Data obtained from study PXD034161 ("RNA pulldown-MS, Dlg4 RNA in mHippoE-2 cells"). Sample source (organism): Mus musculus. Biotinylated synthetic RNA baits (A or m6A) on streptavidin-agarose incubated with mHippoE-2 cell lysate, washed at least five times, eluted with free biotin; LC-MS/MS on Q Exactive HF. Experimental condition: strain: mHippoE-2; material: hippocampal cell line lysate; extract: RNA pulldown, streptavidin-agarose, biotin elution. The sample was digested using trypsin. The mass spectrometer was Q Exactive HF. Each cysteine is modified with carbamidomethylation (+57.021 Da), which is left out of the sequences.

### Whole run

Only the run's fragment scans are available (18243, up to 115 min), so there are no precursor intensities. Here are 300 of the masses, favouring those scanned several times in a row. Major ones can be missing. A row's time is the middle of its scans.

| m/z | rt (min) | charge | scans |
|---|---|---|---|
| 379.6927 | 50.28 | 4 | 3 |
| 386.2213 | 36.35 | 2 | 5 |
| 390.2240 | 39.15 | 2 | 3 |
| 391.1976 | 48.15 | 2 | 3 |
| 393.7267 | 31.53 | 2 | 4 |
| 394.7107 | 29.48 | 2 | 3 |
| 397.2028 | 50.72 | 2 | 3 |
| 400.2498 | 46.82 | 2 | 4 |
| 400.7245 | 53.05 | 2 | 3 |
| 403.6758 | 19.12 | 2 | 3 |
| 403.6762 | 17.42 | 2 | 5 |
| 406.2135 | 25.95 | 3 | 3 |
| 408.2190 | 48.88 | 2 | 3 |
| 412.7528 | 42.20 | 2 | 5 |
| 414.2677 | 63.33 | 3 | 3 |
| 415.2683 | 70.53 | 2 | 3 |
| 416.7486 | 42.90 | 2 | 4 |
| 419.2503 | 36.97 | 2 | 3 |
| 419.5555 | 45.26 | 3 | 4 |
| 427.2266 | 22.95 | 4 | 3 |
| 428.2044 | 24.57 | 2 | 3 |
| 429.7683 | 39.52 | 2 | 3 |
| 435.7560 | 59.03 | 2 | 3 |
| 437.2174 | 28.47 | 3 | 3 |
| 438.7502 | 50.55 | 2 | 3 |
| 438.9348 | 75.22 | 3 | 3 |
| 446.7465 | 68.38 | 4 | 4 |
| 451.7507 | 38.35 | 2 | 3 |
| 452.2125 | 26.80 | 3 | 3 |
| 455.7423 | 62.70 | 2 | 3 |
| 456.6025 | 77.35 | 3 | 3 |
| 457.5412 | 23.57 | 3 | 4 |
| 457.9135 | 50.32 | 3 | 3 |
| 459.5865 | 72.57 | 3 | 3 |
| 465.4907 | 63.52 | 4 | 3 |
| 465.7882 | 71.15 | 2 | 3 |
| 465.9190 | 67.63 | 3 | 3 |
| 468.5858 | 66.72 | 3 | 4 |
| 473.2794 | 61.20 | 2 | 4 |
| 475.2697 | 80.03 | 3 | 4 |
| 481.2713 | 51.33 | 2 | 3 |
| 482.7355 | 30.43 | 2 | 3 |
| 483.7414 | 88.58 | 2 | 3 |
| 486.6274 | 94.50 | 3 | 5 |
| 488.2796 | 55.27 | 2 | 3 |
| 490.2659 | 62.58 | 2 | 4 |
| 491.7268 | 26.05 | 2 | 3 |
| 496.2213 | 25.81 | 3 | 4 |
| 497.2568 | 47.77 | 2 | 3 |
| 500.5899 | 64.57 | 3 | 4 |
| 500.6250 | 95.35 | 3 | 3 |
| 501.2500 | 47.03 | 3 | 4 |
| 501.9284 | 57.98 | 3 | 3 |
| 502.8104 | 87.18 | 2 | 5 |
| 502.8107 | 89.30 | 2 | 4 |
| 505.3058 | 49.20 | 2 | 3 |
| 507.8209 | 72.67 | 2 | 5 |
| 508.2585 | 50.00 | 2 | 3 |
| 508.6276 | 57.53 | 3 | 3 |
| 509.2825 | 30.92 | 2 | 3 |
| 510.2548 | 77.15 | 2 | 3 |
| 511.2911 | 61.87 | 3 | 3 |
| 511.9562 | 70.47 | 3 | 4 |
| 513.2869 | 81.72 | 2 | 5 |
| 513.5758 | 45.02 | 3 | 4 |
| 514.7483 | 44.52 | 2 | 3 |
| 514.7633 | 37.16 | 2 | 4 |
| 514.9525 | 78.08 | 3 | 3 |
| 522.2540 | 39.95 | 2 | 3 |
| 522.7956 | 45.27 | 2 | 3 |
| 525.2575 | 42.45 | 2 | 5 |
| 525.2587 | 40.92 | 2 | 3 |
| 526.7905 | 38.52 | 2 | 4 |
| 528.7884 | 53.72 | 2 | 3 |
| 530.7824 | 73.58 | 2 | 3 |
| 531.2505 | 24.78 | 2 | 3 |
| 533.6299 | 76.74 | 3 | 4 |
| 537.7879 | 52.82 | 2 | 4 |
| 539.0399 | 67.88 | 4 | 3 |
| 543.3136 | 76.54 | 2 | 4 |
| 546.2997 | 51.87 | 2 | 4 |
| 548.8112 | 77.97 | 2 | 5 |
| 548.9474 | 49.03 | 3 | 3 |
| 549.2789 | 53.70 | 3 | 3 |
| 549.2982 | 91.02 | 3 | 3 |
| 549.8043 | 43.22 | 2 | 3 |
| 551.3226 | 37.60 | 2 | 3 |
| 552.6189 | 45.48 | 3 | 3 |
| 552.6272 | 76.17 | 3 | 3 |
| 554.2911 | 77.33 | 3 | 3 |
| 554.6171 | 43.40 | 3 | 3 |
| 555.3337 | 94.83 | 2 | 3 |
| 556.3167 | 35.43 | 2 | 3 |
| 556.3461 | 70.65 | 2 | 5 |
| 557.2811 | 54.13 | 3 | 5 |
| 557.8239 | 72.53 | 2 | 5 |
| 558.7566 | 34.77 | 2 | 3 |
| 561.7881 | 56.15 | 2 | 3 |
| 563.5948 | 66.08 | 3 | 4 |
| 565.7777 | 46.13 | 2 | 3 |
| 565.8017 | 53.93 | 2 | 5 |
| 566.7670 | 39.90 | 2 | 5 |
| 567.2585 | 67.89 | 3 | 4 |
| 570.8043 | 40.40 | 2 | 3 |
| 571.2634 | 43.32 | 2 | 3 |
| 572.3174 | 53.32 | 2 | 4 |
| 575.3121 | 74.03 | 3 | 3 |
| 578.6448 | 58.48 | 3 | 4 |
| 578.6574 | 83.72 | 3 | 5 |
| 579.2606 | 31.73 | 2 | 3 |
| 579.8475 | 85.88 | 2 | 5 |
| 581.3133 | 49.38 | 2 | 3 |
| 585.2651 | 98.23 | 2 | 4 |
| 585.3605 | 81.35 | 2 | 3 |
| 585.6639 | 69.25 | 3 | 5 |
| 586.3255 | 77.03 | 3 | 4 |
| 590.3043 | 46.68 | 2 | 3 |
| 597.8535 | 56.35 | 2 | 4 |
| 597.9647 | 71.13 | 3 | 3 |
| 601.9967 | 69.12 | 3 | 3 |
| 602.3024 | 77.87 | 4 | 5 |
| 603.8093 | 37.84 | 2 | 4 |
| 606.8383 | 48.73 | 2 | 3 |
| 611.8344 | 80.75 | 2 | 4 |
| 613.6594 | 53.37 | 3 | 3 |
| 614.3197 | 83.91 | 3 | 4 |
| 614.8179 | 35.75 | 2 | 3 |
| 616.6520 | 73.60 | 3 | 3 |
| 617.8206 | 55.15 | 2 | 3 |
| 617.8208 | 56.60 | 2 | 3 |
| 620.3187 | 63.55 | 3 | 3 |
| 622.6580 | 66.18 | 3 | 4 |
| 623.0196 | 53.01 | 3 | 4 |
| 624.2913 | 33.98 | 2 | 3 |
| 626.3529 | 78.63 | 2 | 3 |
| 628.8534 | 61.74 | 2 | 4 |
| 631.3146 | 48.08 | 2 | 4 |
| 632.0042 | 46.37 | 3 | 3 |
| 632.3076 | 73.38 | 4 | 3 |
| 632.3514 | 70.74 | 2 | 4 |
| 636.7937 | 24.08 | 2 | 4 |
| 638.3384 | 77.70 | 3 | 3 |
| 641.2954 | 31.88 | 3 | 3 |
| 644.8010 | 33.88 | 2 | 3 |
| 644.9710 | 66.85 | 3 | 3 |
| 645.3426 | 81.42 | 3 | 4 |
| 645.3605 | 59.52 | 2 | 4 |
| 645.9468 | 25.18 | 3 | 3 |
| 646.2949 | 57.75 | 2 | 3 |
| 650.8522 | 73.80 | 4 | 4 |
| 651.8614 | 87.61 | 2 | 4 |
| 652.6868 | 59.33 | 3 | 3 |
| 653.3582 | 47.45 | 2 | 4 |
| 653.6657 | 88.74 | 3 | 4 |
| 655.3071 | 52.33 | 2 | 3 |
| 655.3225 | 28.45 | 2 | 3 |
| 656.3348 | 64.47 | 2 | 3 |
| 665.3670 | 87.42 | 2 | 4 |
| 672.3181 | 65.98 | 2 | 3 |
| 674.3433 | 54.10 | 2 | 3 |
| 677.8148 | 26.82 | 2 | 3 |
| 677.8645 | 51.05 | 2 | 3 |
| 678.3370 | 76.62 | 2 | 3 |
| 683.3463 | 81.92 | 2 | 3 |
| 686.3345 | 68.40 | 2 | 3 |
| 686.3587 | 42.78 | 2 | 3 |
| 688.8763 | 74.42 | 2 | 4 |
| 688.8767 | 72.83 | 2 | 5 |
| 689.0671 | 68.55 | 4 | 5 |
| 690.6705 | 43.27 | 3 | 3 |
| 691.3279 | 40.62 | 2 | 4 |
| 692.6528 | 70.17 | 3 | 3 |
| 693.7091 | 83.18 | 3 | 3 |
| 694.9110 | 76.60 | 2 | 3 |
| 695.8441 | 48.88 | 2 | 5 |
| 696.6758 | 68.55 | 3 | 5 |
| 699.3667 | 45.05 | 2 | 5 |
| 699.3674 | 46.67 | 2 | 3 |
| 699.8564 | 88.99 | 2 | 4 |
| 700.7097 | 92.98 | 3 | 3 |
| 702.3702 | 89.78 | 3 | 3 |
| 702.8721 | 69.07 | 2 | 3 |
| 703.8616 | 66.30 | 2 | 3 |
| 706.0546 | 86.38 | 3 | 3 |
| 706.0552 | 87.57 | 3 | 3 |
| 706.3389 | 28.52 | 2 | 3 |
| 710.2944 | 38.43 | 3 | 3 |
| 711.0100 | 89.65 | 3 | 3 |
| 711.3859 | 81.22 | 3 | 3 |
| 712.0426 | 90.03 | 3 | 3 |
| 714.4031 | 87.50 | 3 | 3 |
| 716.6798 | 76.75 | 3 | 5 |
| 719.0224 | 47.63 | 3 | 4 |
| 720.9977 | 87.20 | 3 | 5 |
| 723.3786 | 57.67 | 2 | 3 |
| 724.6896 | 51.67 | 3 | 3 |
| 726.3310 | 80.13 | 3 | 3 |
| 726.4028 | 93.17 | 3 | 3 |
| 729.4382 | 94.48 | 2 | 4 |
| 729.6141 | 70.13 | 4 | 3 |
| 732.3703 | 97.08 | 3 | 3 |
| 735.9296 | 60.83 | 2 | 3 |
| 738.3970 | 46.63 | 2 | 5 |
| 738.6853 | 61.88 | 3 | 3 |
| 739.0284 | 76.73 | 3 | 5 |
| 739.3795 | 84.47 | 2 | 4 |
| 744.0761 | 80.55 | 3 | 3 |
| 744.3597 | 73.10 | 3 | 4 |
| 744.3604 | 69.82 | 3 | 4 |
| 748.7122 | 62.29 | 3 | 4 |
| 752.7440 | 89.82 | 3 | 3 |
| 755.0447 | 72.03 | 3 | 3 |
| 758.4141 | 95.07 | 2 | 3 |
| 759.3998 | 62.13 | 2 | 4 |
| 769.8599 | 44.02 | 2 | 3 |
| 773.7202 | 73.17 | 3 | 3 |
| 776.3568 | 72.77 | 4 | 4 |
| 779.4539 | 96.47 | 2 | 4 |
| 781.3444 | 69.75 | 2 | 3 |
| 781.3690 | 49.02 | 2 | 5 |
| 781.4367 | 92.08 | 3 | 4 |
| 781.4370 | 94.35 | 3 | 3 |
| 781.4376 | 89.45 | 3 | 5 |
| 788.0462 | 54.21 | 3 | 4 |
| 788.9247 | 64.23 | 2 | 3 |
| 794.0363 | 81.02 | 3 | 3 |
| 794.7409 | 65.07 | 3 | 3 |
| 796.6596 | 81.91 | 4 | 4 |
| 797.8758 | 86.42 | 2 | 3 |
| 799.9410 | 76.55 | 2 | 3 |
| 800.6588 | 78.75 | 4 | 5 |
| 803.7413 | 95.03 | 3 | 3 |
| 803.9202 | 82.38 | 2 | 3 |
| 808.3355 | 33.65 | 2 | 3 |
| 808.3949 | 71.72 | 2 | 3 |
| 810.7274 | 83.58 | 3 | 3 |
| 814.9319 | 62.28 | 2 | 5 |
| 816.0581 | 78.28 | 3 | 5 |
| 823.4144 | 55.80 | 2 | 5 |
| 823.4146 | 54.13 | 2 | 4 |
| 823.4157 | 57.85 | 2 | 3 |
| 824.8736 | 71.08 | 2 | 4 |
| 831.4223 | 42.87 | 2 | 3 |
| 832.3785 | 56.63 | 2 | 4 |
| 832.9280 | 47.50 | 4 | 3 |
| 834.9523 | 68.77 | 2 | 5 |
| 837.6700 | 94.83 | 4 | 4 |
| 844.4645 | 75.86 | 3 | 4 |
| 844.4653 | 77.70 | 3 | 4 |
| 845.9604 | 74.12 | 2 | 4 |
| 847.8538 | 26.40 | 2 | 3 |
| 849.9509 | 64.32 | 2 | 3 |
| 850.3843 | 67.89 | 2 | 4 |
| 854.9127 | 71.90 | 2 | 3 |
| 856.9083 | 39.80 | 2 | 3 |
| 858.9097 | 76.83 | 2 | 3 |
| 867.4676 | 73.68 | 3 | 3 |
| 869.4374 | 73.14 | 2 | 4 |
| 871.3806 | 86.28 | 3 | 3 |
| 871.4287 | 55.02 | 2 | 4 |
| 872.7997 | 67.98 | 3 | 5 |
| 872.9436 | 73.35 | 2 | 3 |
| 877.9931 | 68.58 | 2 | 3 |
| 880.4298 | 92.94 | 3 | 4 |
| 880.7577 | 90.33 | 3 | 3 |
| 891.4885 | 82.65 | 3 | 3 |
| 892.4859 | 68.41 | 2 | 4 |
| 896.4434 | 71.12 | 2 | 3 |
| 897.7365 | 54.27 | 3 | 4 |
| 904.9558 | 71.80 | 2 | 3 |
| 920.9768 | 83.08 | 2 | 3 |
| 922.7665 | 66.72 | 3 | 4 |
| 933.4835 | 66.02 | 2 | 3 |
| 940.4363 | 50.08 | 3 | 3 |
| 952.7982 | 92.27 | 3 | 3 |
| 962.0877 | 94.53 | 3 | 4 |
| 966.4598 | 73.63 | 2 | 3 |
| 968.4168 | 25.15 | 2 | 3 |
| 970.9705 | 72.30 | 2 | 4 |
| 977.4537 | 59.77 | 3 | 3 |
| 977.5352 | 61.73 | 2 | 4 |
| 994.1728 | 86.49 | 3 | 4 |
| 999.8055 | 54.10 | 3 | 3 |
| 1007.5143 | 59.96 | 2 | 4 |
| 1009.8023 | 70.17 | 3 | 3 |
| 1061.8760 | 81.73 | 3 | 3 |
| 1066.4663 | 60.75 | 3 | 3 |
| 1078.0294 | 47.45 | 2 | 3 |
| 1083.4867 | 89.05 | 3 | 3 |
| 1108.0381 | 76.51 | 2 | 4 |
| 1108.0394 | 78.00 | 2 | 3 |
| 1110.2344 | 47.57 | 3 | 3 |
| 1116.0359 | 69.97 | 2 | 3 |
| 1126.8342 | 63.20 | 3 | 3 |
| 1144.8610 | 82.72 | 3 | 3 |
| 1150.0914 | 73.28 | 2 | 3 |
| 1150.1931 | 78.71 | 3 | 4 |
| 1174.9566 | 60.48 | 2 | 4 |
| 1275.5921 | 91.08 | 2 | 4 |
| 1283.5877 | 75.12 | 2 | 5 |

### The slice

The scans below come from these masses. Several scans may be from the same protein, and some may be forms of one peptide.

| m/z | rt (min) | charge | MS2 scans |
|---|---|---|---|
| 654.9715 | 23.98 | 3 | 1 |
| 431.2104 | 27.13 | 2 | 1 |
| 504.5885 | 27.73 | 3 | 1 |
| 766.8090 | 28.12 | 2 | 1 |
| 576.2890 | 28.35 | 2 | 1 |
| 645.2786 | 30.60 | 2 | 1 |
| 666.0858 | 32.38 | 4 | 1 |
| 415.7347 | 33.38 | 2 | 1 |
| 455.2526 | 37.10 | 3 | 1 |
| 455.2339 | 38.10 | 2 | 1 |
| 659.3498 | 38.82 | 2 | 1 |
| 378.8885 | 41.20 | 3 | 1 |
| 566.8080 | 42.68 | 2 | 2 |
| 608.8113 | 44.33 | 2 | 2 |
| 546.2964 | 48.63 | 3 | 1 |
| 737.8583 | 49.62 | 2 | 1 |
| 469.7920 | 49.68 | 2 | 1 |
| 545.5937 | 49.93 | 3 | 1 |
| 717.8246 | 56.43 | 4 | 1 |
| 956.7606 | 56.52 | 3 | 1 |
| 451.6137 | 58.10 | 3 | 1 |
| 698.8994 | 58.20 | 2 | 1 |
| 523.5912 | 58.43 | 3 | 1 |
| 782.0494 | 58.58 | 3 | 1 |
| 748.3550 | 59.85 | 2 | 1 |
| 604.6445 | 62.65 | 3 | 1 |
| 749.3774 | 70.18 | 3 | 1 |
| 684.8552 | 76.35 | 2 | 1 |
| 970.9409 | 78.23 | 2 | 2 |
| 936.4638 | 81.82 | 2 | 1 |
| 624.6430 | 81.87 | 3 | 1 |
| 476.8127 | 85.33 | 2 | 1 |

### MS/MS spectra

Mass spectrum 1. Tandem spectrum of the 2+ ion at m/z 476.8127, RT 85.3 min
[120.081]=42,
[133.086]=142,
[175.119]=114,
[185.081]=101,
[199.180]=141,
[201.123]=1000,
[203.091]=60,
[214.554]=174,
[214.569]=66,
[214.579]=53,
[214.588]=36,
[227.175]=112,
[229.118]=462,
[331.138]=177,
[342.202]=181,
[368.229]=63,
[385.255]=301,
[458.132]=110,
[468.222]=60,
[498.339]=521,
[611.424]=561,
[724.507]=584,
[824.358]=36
Peak assignments: 175.119 y1, 385.255 y3, 498.339 y4, 611.424 y5, 724.507 y6, 229.118 b2, 342.202 b3, 368.229 y3-NH3, 201.123 a2, 199.180 int(IL-CO), 227.175 int(IL)
Putative peptide: DILLLPLR (near certain)

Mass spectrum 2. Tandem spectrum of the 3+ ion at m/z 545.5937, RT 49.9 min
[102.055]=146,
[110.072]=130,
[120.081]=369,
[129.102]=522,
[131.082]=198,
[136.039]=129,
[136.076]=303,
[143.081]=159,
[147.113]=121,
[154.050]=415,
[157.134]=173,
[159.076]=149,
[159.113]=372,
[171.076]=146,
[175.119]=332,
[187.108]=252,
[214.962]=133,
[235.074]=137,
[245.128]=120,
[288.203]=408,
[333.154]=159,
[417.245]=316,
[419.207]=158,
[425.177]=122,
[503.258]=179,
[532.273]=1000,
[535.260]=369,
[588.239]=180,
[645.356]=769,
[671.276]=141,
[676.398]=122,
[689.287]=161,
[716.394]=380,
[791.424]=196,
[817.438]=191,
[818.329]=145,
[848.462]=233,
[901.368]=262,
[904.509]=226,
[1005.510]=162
Peak assignments: 175.119 y1, 288.203 y2, 417.245 y3, 532.273 y4, 645.356 y5, 716.394 y6, 817.438 y7, 159.076 b2, 425.177 b4, 588.239 b5, 689.287 b6, 818.329 b7, 671.276 b6-H2O, 901.368 b8-H2O, 131.082 a2, 102.055 immonium E, 110.072 immonium H, 136.076 immonium Y
Putative peptide: SAEHYTETALDEIR (near certain)

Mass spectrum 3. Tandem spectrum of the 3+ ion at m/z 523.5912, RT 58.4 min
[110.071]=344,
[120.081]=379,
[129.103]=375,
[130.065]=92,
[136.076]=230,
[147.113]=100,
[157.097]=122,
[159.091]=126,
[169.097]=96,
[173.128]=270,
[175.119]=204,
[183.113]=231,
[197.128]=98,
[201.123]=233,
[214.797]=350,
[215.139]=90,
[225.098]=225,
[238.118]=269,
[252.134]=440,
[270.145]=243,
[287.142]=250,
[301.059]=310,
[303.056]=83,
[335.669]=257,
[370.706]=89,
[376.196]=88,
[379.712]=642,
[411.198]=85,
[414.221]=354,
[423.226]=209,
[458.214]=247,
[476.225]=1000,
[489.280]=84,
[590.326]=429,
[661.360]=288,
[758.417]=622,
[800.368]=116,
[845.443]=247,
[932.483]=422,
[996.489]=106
Peak assignments: 147.113 y1, 800.368 y6, 996.489 y8, 225.098 b2, 476.225 b5, 287.142 b6++, 335.669 b7++, 129.103 y1-H2O, 458.214 b5-H2O, 376.196 b8-H2O++, 252.134 int(PPG), 110.071 immonium H, 120.081 immonium F
Putative peptide: HSPPGPPVMVEM(+15.99)FK (toss-up); else HSPPGPPVM(+15.99)VEMFK (long shot)
Too few site-determining ions to place the modification firmly.

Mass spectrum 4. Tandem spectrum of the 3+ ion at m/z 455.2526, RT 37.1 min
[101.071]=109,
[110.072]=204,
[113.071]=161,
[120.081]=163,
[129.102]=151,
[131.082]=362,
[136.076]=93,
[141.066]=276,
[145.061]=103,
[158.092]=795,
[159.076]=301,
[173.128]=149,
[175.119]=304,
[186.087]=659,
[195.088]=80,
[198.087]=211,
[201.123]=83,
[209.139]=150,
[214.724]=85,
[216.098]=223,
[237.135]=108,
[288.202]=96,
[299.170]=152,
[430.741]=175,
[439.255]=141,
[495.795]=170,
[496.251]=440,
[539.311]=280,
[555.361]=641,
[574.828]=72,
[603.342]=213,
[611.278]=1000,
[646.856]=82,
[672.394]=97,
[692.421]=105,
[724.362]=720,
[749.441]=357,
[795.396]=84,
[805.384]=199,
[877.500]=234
Peak assignments: 175.119 y1, 288.202 y2, 555.361 y5, 692.421 y6, 749.441 y7, 877.500 y8, 439.255 y8++, 495.795 y9++, 539.311 y10++, 574.828 y11++, 603.342 y12++, 646.856 y13++, 159.076 b2, 216.098 b3, 158.092 y1-NH3, 430.741 y8-NH3++, 141.066 b2-H2O, 198.087 b3-H2O, 131.082 a2, 145.061 int(SG), 173.128 int(SL-CO), 186.087 int(QG), 195.088 int(GH), 201.123 int(SL), 299.170 int(LQG), 101.071 immonium Q, 110.072 immonium H
Putative peptide: ASGASLQGHPAVLR (near certain)

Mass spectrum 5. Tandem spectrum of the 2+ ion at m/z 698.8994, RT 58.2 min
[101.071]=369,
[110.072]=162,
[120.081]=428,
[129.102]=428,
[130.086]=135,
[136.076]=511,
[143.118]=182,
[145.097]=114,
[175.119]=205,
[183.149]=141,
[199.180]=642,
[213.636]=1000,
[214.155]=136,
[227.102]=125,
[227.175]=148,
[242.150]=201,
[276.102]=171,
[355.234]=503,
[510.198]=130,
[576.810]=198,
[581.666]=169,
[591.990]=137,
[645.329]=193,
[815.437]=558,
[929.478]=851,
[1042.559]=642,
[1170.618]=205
Peak assignments: 175.119 y1, 645.329 y5, 815.437 y7, 929.478 y8, 1042.559 y9, 1170.618 y10, 227.175 b2, 355.234 b3, 576.810 y10-H2O++, 199.180 a2, 214.155 int(IQ-CO), 242.150 int(IQ), 101.071 immonium Q
Putative peptide: IIQINGIEVQNR (near certain)

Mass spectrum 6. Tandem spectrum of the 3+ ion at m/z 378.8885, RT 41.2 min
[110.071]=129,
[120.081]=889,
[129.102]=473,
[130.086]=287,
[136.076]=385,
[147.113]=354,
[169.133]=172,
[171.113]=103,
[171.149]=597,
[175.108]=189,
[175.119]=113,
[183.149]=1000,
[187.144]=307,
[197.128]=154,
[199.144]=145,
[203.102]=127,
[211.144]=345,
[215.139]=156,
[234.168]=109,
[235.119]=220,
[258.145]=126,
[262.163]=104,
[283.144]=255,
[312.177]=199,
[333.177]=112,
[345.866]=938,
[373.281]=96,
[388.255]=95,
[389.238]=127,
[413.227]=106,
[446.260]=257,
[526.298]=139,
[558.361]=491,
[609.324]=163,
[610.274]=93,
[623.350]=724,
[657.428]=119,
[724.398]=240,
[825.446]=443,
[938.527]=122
Peak assignments: 147.113 y1, 389.238 y3, 526.298 y4, 623.350 y5, 312.177 y5++, 724.398 y6, 825.446 y7, 413.227 y7++, 938.527 y8, 345.866 y9+++, 197.128 b2, 129.102 y1-H2O, 130.086 y1-NH3, 258.145 y2-H2O, 169.133 a2, 110.071 immonium H
Putative peptide: VPLTTPHLEK (near certain)

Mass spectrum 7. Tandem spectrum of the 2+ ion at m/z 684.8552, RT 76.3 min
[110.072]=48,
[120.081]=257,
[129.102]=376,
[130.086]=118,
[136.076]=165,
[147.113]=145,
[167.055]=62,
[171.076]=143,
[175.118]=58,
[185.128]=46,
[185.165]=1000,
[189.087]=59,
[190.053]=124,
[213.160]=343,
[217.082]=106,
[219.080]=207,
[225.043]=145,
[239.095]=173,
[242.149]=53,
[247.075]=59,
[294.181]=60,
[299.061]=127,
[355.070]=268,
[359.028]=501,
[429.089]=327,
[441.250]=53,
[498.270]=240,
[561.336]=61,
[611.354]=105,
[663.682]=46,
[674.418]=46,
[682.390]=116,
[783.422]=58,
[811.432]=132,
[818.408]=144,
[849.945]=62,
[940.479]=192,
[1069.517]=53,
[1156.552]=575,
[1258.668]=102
Peak assignments: 147.113 y1, 294.181 y2, 441.250 y3, 498.270 y4, 611.354 y5, 682.390 y6, 811.432 y7, 940.479 y8, 1069.517 y9, 1156.552 y10, 213.160 b2, 129.102 y1-H2O, 130.086 y1-NH3, 185.165 a2, 185.128 int(AL), 189.087 int(SE-CO), 217.082 int(SE), 242.149 int(ALG), 120.081 immonium F
Putative peptide: LVSEEEALGFFK (near certain)

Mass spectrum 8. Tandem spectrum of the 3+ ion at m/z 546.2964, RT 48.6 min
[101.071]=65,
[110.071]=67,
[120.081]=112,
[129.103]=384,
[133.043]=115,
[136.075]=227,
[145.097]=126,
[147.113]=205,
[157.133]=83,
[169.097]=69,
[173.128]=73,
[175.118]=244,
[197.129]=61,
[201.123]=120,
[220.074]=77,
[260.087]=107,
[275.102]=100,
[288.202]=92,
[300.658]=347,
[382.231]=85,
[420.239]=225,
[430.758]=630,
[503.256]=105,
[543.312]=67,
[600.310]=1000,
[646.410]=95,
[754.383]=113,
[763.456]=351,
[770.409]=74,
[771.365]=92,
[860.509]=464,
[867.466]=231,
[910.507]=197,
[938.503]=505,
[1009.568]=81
Peak assignments: 175.118 y1, 503.256 y4, 600.310 y5, 300.658 y5++, 770.409 y7, 754.383 b8, 867.466 b9, 938.503 b10, 910.507 a10, 101.071 immonium Q
Putative peptide: SGERPLGGLAVPAEQR (very likely)

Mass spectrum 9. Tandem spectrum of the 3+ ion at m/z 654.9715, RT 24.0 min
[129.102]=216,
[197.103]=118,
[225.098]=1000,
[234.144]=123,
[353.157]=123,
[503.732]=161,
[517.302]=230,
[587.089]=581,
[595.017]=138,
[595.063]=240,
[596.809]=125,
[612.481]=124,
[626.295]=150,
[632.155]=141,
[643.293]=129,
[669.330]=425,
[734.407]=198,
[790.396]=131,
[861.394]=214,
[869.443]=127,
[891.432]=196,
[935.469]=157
Peak assignments: 234.144 y2, 734.407 y7, 935.469 y9, 596.809 y11++, 225.098 b2, 353.157 b3, 129.102 y1-H2O, 861.394 y16-NH3++, 197.103 a2
Putative peptide: SHQSDSEKENSVNSVTSK (very likely)

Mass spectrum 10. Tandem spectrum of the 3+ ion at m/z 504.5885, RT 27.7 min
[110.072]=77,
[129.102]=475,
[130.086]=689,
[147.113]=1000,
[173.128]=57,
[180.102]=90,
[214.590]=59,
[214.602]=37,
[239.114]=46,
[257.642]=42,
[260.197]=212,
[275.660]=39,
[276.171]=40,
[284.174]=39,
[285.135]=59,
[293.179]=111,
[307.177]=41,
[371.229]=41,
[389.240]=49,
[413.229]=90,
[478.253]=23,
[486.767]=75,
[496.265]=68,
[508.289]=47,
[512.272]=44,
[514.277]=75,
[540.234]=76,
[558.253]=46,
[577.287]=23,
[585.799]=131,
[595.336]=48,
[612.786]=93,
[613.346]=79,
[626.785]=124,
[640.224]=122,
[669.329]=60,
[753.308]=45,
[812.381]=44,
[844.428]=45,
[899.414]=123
Peak assignments: nothing assigned
Putative peptide: unassigned

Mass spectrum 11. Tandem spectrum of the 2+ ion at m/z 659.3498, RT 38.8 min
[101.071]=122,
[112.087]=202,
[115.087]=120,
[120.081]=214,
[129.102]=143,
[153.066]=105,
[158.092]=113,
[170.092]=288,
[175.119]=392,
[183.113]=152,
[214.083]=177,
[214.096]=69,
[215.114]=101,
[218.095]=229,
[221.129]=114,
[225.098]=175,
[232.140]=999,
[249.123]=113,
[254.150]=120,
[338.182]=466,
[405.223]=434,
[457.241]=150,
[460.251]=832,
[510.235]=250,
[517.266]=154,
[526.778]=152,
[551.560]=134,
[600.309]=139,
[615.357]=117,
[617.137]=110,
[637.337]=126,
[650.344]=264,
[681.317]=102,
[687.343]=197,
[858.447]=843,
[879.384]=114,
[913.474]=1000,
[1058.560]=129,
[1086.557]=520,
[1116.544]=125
Peak assignments: 175.119 y1, 232.140 y2, 460.251 y4, 913.474 y8, 457.241 y8++, 249.123 b2, 405.223 b3, 615.357 b5, 858.447 b7, 1086.557 b9, 158.092 y1-NH3, 215.114 y2-NH3, 526.778 y9-NH3++, 221.129 a2, 1058.560 a9, 650.344 precursor-H2O++, 101.071 immonium Q, 112.087 immonium R-NH3, 120.081 immonium F
Putative peptide: FTRPLQDVEGR (near certain)

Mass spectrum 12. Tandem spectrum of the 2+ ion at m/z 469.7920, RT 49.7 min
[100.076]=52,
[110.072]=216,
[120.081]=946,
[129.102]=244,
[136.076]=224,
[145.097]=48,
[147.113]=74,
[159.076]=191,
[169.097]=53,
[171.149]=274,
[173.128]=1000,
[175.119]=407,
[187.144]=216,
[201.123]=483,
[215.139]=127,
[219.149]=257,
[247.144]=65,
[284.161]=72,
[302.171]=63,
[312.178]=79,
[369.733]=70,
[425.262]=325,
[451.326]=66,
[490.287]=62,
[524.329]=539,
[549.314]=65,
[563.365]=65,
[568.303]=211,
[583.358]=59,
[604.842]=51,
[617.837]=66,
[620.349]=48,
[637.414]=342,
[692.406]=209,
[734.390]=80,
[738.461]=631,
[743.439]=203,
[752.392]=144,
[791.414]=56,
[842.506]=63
Peak assignments: 175.119 y1, 312.178 y2, 425.262 y3, 524.329 y4, 637.414 y5, 738.461 y6, 369.733 y6++, 201.123 b2, 302.171 b3, 284.161 b3-H2O, 173.128 a2, 187.144 int(LT-CO), 215.139 int(LT), 110.072 immonium H
Putative peptide: SLTLVLHR (near certain)

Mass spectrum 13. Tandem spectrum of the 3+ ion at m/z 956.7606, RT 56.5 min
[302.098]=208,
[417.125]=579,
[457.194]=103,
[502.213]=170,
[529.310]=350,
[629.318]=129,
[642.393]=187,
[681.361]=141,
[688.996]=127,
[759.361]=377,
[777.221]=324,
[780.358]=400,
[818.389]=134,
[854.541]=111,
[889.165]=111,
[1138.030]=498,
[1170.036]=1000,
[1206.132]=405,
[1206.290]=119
Peak assignments: 529.310 y5, 642.393 y6, 854.541 y8, 1170.036 y21++, 302.098 b3, 417.125 b4, 1138.030 y21-CH4SO++
Putative peptide: DGEDLPDTCQSSCGHM(+15.99)HALVLPGVTR (toss-up)

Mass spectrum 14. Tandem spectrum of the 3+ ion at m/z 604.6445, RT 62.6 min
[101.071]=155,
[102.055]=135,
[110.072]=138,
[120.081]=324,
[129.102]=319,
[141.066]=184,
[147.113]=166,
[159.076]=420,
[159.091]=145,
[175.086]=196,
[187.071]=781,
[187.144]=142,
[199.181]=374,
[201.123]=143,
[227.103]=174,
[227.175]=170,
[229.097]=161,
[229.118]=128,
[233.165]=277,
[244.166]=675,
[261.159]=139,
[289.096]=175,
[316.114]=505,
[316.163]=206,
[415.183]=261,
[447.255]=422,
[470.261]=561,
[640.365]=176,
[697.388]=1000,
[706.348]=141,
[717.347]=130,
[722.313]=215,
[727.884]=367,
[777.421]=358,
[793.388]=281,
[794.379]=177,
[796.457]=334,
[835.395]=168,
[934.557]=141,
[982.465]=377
Peak assignments: 147.113 y1, 244.166 y2, 470.261 y4, 640.365 y6, 697.388 y7, 796.457 y8, 187.071 b2, 316.114 b3, 415.183 b4, 129.102 y1-H2O, 159.076 a2, 201.123 int(EV-CO), 227.103 int(PE), 229.118 int(EV), 289.096 int(CQ), 101.071 immonium Q, 102.055 immonium E
Putative peptide: GEEVVLTCQVGGLPEPK (near certain)

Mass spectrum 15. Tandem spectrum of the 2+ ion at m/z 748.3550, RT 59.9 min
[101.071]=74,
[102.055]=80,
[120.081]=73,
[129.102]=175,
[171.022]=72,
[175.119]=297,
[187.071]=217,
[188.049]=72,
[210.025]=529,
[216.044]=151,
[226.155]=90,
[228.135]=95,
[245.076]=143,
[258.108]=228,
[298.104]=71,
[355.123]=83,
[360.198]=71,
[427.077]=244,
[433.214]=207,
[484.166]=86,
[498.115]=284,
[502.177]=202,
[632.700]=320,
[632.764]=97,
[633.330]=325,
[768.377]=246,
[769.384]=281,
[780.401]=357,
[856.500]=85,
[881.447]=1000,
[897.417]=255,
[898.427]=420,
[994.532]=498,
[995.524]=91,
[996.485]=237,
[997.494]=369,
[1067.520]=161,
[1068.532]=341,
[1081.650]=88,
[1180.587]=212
Peak assignments: 175.119 y1, 433.214 y4, 633.330 y6, 780.401 y7, 881.447 y8, 994.532 y9, 1180.587 y11, 245.076 b2, 502.177 b5, 298.104 b3-H2O, 355.123 b4-H2O, 484.166 b5-H2O, 102.055 a1, 187.071 int(DA), 258.108 int(AGE), 120.081 immonium F
Putative peptide: EDAGEITFSLGNSR (near certain)

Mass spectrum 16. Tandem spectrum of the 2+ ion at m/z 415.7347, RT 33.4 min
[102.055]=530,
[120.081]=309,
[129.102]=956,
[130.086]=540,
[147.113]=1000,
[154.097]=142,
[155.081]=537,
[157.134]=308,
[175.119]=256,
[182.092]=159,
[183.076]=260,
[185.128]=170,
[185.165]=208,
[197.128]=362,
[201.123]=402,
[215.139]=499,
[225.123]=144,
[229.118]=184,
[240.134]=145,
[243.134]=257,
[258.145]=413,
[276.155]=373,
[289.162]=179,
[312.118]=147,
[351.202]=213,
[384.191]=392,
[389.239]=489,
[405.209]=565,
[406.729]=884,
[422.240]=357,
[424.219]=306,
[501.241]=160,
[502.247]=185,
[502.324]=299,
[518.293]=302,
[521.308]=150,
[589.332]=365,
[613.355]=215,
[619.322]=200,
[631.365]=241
Peak assignments: 147.113 y1, 276.155 y2, 389.239 y3, 502.324 y4, 631.365 y5, 129.102 y1-H2O, 130.086 y1-NH3, 258.145 y2-H2O, 613.355 y5-H2O, 182.092 b2-H2O, 183.076 b2-NH3, 312.118 b3-NH3, 424.219 b4-H2O, 406.729 precursor-H2O++, 102.055 immonium E
Putative peptide: QAELLEK (near certain)

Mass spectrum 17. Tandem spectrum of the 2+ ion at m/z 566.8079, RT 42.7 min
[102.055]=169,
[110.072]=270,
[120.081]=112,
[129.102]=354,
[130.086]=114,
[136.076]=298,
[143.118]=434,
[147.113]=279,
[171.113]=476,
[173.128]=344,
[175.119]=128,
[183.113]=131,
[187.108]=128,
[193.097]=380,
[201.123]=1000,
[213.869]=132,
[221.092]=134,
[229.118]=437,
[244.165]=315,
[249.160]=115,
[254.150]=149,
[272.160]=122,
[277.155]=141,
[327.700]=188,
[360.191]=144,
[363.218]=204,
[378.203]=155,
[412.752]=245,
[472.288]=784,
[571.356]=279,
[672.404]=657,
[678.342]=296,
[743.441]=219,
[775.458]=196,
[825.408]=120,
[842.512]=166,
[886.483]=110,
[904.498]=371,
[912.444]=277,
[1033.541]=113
Peak assignments: 147.113 y1, 775.458 y7, 904.498 y8, 1033.541 y9, 229.118 b2, 129.102 y1-H2O, 130.086 y1-NH3, 886.483 y8-H2O, 201.123 a2, 102.055 immonium E
Putative peptide: VEESESLIVK (very likely)

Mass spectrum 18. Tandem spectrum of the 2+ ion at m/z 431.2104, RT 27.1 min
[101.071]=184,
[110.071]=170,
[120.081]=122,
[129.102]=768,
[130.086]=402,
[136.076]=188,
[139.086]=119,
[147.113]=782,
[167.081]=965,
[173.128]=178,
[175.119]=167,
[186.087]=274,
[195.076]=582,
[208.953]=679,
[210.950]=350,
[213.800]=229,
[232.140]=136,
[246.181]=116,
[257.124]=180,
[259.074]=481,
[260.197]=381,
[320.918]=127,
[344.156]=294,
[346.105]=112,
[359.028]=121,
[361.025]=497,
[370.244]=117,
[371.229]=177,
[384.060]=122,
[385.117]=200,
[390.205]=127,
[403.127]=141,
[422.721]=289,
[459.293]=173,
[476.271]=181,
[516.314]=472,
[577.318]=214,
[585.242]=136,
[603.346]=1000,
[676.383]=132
Peak assignments: 147.113 y1, 260.197 y2, 459.293 y4, 516.314 y5, 603.346 y6, 259.074 b2, 346.105 b3, 403.127 b4, 129.102 y1-H2O, 130.086 y1-NH3, 370.244 y3-H2O, 371.229 y3-NH3, 195.076 b2-CH4SO, 385.117 b4-H2O, 257.124 int(GAQ), 344.156 int(SGAQ), 101.071 immonium Q
Putative peptide: (-17.03)-QM(+15.99)SGAQIK (near certain)

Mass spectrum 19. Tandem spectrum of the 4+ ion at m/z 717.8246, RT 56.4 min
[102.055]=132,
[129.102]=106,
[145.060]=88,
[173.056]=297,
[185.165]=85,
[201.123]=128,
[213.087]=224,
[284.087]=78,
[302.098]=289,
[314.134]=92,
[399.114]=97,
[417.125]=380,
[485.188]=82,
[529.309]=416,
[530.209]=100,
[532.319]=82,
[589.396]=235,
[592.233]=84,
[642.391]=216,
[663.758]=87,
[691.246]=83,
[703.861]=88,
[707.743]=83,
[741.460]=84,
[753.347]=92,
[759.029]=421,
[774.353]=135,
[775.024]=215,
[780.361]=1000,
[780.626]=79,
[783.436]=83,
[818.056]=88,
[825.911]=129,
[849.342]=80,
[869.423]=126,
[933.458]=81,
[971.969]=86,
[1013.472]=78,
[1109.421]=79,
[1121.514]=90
Peak assignments: 529.309 y5, 642.391 y6, 741.460 y7, 825.911 y15++, 869.423 y16++, 933.458 y17++, 1013.472 y18++, 1121.514 y20++, 780.361 y21+++, 818.056 y22+++, 173.056 b2, 302.098 b3, 417.125 b4, 530.209 b5, 284.087 b3-H2O, 399.114 b4-H2O, 145.060 a2, 201.123 int(VT), 213.087 int(PD), 314.134 int(PDT), 102.055 immonium E
Putative peptide: DGEDLPDTCQSSCGHM(+15.99)HALVLPGVTR (very likely)

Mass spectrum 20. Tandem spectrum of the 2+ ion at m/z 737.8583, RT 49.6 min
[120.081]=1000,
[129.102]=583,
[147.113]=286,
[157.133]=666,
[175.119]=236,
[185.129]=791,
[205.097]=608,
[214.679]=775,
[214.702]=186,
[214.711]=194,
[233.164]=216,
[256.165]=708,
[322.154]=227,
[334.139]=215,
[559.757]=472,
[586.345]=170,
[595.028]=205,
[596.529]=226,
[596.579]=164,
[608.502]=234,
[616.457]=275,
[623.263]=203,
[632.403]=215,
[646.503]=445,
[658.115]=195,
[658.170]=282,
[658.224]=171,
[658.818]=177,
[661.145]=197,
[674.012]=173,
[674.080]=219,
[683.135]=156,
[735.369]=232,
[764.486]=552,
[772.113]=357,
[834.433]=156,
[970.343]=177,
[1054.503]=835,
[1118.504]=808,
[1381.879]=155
Peak assignments: 175.119 y1, 322.154 y2, 623.263 y4, 1118.504 y9, 559.757 y9++, 185.129 b2, 256.165 b3, 1054.503 y9-CH4SO, 157.133 a2
Putative peptide: AIATPNQGVWDM(+15.99)R (near certain)

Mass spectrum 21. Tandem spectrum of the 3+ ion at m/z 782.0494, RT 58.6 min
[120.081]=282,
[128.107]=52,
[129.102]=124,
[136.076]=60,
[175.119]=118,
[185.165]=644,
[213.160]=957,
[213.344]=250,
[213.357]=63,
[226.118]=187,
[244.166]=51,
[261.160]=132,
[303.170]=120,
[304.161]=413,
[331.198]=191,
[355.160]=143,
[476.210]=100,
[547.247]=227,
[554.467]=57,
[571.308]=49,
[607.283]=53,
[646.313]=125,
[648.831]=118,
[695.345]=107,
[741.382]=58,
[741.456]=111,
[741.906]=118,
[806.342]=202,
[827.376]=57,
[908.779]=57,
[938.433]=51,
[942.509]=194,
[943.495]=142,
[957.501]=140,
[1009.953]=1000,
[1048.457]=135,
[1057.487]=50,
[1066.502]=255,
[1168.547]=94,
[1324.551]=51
Peak assignments: 175.119 y1, 304.161 y2, 476.210 y4, 547.247 y5, 646.313 y6, 806.342 y7, 1324.551 y12, 1009.953 y19++, 1066.502 y20++, 213.160 b2, 1057.487 y20-H2O++, 185.165 a2, 120.081 immonium F
Putative peptide: LVLPAARPSDGGEFQCVAGDER (very likely)

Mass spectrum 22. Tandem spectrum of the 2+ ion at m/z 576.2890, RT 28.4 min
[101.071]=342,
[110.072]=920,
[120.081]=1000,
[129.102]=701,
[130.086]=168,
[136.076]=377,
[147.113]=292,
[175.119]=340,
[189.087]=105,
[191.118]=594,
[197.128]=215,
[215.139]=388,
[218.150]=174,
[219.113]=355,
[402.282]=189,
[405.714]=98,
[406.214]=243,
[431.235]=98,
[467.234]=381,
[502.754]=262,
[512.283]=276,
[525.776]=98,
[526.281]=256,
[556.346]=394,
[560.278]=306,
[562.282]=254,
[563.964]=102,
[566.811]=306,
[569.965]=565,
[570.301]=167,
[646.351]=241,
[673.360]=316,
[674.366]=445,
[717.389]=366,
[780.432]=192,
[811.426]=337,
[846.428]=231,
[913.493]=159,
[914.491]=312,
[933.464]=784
Peak assignments: 175.119 y1, 402.282 y3, 646.351 y5, 717.389 y6, 846.428 y7, 933.464 y8, 467.234 y8++, 502.754 y9++, 219.113 b2, 191.118 a2, 120.081 immonium F
Putative peptide: FASEAEDKVR (near certain)

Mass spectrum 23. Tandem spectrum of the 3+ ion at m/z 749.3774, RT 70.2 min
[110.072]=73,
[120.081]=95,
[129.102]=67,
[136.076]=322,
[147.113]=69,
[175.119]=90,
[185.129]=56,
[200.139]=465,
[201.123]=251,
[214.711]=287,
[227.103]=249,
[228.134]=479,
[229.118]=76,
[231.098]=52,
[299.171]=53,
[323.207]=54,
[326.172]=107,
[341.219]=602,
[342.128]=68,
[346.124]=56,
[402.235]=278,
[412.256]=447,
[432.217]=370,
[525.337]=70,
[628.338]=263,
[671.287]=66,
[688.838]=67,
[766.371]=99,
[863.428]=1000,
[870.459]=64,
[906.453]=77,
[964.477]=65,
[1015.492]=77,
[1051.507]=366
Peak assignments: 147.113 y1, 402.235 y4, 766.371 y7, 863.428 y8, 432.217 y8++, 964.477 y9, 1051.507 y10, 688.838 y13++, 228.134 b2, 341.219 b3, 412.256 b4, 525.337 b5, 870.459 b8, 129.102 y1-H2O, 201.123 y2-NH3, 323.207 b3-H2O, 200.139 a2, 185.129 int(LA), 227.103 int(PE), 229.118 int(EV), 231.098 int(TE), 326.172 int(PEV), 342.128 int(EDP), 346.124 int(TED), 136.076 immonium Y
Putative peptide: NLLAITEDPEVSTPSYNPSAK (near certain)

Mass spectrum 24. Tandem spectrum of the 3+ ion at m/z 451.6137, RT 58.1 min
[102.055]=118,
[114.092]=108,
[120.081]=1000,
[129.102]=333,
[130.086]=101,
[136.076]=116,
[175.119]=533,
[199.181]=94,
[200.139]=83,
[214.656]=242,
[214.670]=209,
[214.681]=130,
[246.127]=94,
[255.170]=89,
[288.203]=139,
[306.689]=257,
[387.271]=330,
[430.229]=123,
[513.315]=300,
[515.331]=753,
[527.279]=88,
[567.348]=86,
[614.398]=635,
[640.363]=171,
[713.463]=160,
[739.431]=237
Peak assignments: 175.119 y1, 288.203 y2, 387.271 y3, 515.331 y4, 614.398 y5, 713.463 y6, 430.229 b4, 527.279 b5, 640.363 b6, 739.431 b7, 200.139 int(AK), 102.055 immonium E
Putative peptide: TAKEPIVVQVLR (near certain)

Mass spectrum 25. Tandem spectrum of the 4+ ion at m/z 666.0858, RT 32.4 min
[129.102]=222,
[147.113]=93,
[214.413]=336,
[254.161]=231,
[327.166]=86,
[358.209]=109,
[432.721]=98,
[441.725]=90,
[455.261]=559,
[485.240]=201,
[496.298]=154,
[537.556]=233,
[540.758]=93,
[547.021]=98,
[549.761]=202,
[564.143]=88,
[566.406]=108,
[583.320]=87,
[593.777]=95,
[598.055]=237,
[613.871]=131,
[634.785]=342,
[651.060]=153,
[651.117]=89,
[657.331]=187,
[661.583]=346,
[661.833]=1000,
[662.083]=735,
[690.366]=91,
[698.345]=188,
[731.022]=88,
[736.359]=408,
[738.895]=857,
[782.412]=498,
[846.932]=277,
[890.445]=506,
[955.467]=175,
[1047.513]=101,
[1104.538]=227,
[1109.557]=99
Peak assignments: 147.113 y1, 358.209 y3, 455.261 y4, 698.345 y6, 583.320 y10++, 690.366 y12++, 738.895 y13++, 782.412 y14++, 846.932 y15++, 890.445 y16++, 254.161 b2, 496.298 b4, 441.725 b7++, 485.240 b8++, 549.761 b9++, 736.359 b19+++, 129.102 y1-H2O, 432.721 b7-H2O++, 540.758 b9-H2O++, 661.583 precursor-H2O++++, 661.833 precursor-NH3++++, 662.083 precursor-NH3++++ M+1
Putative peptide: RPNKQEESESPVDRPLTENPPNK (near certain)

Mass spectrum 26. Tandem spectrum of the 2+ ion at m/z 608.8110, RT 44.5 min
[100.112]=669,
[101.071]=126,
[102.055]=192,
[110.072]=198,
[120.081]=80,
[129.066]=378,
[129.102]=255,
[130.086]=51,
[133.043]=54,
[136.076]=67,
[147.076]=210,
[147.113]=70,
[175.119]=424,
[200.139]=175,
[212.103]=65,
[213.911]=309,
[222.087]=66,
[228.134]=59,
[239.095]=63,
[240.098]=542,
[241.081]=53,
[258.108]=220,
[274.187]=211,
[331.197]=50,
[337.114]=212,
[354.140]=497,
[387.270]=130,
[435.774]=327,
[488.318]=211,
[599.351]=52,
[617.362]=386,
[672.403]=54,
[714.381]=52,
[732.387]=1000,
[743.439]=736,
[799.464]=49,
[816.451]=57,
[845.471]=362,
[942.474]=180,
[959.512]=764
Peak assignments: 175.119 y1, 274.187 y2, 387.270 y3, 488.318 y4, 617.362 y5, 732.387 y6, 845.471 y7, 959.512 y8, 258.108 b2, 599.351 y5-H2O, 714.381 y6-H2O, 240.098 b2-H2O, 241.081 b2-NH3, 354.140 b3-H2O, 102.055 a1, 200.139 int(NL-CO), 228.134 int(NL), 101.071 immonium Q
Putative peptide: EQNLDETLVR (near certain)

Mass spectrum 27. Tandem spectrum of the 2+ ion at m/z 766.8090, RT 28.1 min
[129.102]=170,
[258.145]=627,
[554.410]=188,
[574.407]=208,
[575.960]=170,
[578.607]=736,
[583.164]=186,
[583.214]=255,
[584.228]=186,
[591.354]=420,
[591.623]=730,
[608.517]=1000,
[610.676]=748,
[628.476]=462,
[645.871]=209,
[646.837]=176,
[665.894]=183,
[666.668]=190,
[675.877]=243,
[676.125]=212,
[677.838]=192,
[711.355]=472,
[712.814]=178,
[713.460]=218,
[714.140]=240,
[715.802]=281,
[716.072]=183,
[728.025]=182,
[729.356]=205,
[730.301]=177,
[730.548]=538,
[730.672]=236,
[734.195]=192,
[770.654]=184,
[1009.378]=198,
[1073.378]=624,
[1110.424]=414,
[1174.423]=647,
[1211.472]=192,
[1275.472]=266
Peak assignments: 1073.378 y9, 1174.423 y10, 1275.472 y11, 258.145 b3, 1110.424 b11, 129.102 y1-H2O, 1009.378 y9-CH4SO, 1211.472 y11-CH4SO
Putative peptide: SGLTTDDDAM(+15.99)SEM(+15.99)K (very likely)

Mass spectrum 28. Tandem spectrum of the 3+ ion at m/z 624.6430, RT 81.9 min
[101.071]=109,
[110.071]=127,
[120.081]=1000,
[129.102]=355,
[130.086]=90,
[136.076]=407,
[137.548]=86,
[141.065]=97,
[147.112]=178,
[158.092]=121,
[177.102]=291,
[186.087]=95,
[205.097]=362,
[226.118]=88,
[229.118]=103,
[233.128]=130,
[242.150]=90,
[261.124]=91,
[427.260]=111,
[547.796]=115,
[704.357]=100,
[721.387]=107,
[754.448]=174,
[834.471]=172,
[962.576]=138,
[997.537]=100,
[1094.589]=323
Peak assignments: 147.112 y1, 721.387 y6, 834.471 y7, 997.537 y8, 1094.589 y9, 547.796 y9++, 186.087 b2, 129.102 y1-H2O, 130.086 y1-NH3, 704.357 y6-NH3, 158.092 a2, 177.102 int(FG-CO), 205.097 int(FG), 229.118 int(LD), 233.128 int(PY-CO), 242.150 int(IQ), 261.124 int(PY), 101.071 immonium Q, 120.081 immonium F, 136.076 immonium Y
Putative peptide: NASYNLDPYIQEFGIK (very likely)

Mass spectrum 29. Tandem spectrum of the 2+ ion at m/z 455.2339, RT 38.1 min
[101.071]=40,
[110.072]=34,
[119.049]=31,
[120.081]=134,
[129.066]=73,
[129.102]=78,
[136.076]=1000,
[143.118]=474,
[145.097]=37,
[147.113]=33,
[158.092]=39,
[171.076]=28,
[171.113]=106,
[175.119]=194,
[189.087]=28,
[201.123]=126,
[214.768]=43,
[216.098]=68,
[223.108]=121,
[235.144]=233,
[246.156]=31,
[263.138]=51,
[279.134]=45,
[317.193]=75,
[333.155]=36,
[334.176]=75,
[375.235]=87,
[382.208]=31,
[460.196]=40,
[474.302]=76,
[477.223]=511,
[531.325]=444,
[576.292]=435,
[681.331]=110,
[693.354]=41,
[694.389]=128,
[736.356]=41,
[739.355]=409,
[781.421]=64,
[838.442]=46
Peak assignments: 175.119 y1, 246.156 y2, 317.193 y3, 477.223 y4, 576.292 y5, 739.355 y6, 171.113 b2, 334.176 b3, 158.092 y1-NH3, 460.196 y4-NH3, 143.118 a2, 235.144 int(YV-CO), 263.138 int(YV), 136.076 immonium Y
Putative peptide: GLYVCAAR (near certain)
Probable second peptide in the scan: AGSYGVSIR, 2+, precursor 455.24. Ions: 129.066 b2, 216.098 b3, 375.235 y3, 474.302 y4, 531.325 y5, 694.389 y6, 781.421 y7, 838.442 y8

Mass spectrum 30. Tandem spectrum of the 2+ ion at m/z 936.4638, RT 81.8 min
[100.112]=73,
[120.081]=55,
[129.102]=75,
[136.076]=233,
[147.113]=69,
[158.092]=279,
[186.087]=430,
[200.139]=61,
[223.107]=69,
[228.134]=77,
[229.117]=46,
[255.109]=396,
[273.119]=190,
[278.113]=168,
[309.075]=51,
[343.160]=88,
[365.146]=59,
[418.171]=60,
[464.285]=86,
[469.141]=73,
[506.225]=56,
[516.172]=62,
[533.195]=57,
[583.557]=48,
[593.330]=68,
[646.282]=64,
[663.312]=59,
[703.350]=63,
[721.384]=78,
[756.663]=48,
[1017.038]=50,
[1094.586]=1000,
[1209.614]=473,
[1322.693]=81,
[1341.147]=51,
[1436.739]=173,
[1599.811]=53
Same neutral mass as scan 28, in a different charge state and at about the same time. Shared peaks include that scan's b2, y1, y6 and y9.
Peak assignments: 147.113 y1, 464.285 y4, 593.330 y5, 721.384 y6, 1094.586 y9, 1209.614 y10, 1322.693 y11, 1436.739 y12, 1599.811 y13, 186.087 b2, 273.119 b3, 663.312 b6, 129.102 y1-H2O, 255.109 b3-H2O, 418.171 b4-H2O, 533.195 b5-NH3, 646.282 b6-NH3, 158.092 a2, 200.139 int(NL-CO), 228.134 int(NL), 229.117 int(LD), 278.113 int(YN), 343.160 int(NLD), 365.146 int(SYN), 506.225 int(YNLD), 120.081 immonium F, 136.076 immonium Y
Putative peptide: NASYNLDPYIQEFGIK (near certain)

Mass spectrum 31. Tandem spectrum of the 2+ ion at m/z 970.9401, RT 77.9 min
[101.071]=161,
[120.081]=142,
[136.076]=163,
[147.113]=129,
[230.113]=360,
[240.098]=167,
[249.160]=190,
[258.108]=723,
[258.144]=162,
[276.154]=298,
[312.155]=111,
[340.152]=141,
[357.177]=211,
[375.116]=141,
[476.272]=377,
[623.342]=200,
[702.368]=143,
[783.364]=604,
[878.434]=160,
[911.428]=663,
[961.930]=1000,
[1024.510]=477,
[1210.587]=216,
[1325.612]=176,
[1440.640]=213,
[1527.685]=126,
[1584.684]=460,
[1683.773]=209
Peak assignments: 147.113 y1, 276.154 y2, 476.272 y4, 623.342 y5, 783.364 y6, 911.428 y7, 1024.510 y8, 1210.587 y9, 1325.612 y10, 1440.640 y11, 1527.685 y12, 1584.684 y13, 1683.773 y14, 258.108 b2, 357.177 b3, 258.144 y2-H2O, 240.098 b2-H2O, 340.152 b3-NH3, 101.071 a1, 230.113 a2, 961.930 precursor-H2O++, 375.116 int(GSDD), 120.081 immonium F
Putative peptide: QEVGSDDWIQCFSIEK (near certain)

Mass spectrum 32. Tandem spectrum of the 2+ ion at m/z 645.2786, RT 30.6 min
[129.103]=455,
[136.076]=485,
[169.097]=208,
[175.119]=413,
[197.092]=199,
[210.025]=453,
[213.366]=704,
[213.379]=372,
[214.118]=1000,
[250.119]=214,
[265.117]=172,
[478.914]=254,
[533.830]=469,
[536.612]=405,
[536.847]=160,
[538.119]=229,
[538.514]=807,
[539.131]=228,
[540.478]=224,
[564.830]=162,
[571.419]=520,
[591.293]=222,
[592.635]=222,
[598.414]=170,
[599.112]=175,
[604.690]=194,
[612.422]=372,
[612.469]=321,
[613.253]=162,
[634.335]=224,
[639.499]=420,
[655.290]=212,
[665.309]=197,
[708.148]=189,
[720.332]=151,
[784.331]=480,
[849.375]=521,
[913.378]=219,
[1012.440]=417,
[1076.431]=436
Peak assignments: 175.119 y1, 655.290 y5, 784.331 y6, 913.378 y7, 1076.431 y8, 214.118 b2, 591.293 y5-CH4SO, 720.332 y6-CH4SO, 849.375 y7-CH4SO, 1012.440 y8-CH4SO, 197.092 b2-NH3, 136.076 immonium Y
Putative peptide: VNYEESM(+15.99)M(+15.99)VR (near certain)

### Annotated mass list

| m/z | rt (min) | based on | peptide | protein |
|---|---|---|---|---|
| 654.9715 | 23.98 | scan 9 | SHQSDSEKENSVNSVTSK | Pus7l |
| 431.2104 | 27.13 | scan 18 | (-17.03)-QM(+15.99)SGAQIK | Pcbp1 (or a close relative) |
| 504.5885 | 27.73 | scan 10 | not assigned | - |
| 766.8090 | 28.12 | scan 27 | SGLTTDDDAM(+15.99)SEM(+15.99)K | Pdzrn3 |
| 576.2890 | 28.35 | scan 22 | FASEAEDKVR | Lars1 |
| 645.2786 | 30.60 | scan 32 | VNYEESM(+15.99)M(+15.99)VR | Ngdn |
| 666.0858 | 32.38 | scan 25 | RPNKQEESESPVDRPLTENPPNK | Srpk1 |
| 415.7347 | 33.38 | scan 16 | QAELLEK | Srpk1 (or a close relative) |
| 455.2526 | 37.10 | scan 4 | ASGASLQGHPAVLR | Ngdn |
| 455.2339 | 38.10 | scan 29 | GLYVCAAR | Obsl1 |
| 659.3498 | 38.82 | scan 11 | FTRPLQDVEGR | Obsl1 |
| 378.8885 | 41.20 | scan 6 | VPLTTPHLEK | Elp1 |
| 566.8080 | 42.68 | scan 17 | VEESESLIVK | Obsl1 |
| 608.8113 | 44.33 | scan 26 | EQNLDETLVR | Cip2a |
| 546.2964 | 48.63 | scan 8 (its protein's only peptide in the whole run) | SGERPLGGLAVPAEQR | Tent4b (rests on one peptide) |
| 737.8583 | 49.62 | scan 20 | AIATPNQGVWDM(+15.99)R | Ago1 |
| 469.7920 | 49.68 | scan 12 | SLTLVLHR | Pdzrn3 |
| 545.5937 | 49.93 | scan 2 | SAEHYTETALDEIR | Srpk1 |
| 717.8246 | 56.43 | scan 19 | DGEDLPDTCQSSCGHM(+15.99)HALVLPGVTR | Obsl1 |
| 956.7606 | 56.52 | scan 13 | DGEDLPDTCQSSCGHM(+15.99)HALVLPGVTR (uncertain) | Obsl1, if the peptide is right |
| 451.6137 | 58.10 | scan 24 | TAKEPIVVQVLR | Pdzrn3 |
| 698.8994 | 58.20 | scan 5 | IIQINGIEVQNR | Pdzrn3 |
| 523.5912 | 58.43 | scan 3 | HSPPGPPVMVEM(+15.99)FK (site uncertain) | Obsl1 |
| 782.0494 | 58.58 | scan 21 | LVLPAARPSDGGEFQCVAGDER | Obsl1 |
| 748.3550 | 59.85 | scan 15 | EDAGEITFSLGNSR | Obsl1 |
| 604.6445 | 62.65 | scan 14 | GEEVVLTCQVGGLPEPK | Obsl1 |
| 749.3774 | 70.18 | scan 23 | NLLAITEDPEVSTPSYNPSAK | Pdzrn3 |
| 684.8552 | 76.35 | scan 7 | LVSEEEALGFFK | Pus7l |
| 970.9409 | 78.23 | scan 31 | QEVGSDDWIQCFSIEK | Obsl1 |
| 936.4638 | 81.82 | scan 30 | NASYNLDPYIQEFGIK | Ago1 |
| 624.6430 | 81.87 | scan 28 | NASYNLDPYIQEFGIK | Ago1 |
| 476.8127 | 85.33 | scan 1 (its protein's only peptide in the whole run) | DILLLPLR | Rin1 (rests on one peptide) |

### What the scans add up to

- Scans 2, 16 and 25: 3 peptides of SRSF protein kinase 1 (Srpk1, O70551). These scans cover residues 113-126, 278-284 and 302-324 of its 648 residues. 1 of the peptides could also come from a close relative.
- Scans 3, 11, 14, 15, 17, 19, 21, 29 and 31: 9 peptides of Obscurin-like protein 1 (Obsl1, D3YYU8). These scans cover residues 142-158, 315-322, 343-353, 464-503, 515-528, 556-571, 756-765 and 864-885 of its 1804 residues. Scan 13 may belong here too.
- Scans 4 and 32: 2 peptides of Neuroguidin (Ngdn, Q9DB96). These scans cover residues 75-88 and 239-248 of its 315 residues.
- Scans 5, 12, 23, 24 and 27: 5 peptides of E3 ubiquitin-protein ligase PDZRN3 (Pdzrn3, Q69ZS0). These scans cover residues 247-254, 326-337, 470-481, 804-824 and 952-965 of its 1063 residues.
- Scans 7 and 9: 2 peptides of Pseudouridylate synthase PUS7L (Pus7l, Q8CE46). These scans cover residues 100-117 and 210-221 of its 702 residues.
- Scans 20, 28 and 30: 2 peptides of Protein argonaute-1 (Ago1, Q8CJG1). These scans cover residues 383-398 and 424-436 of its 857 residues.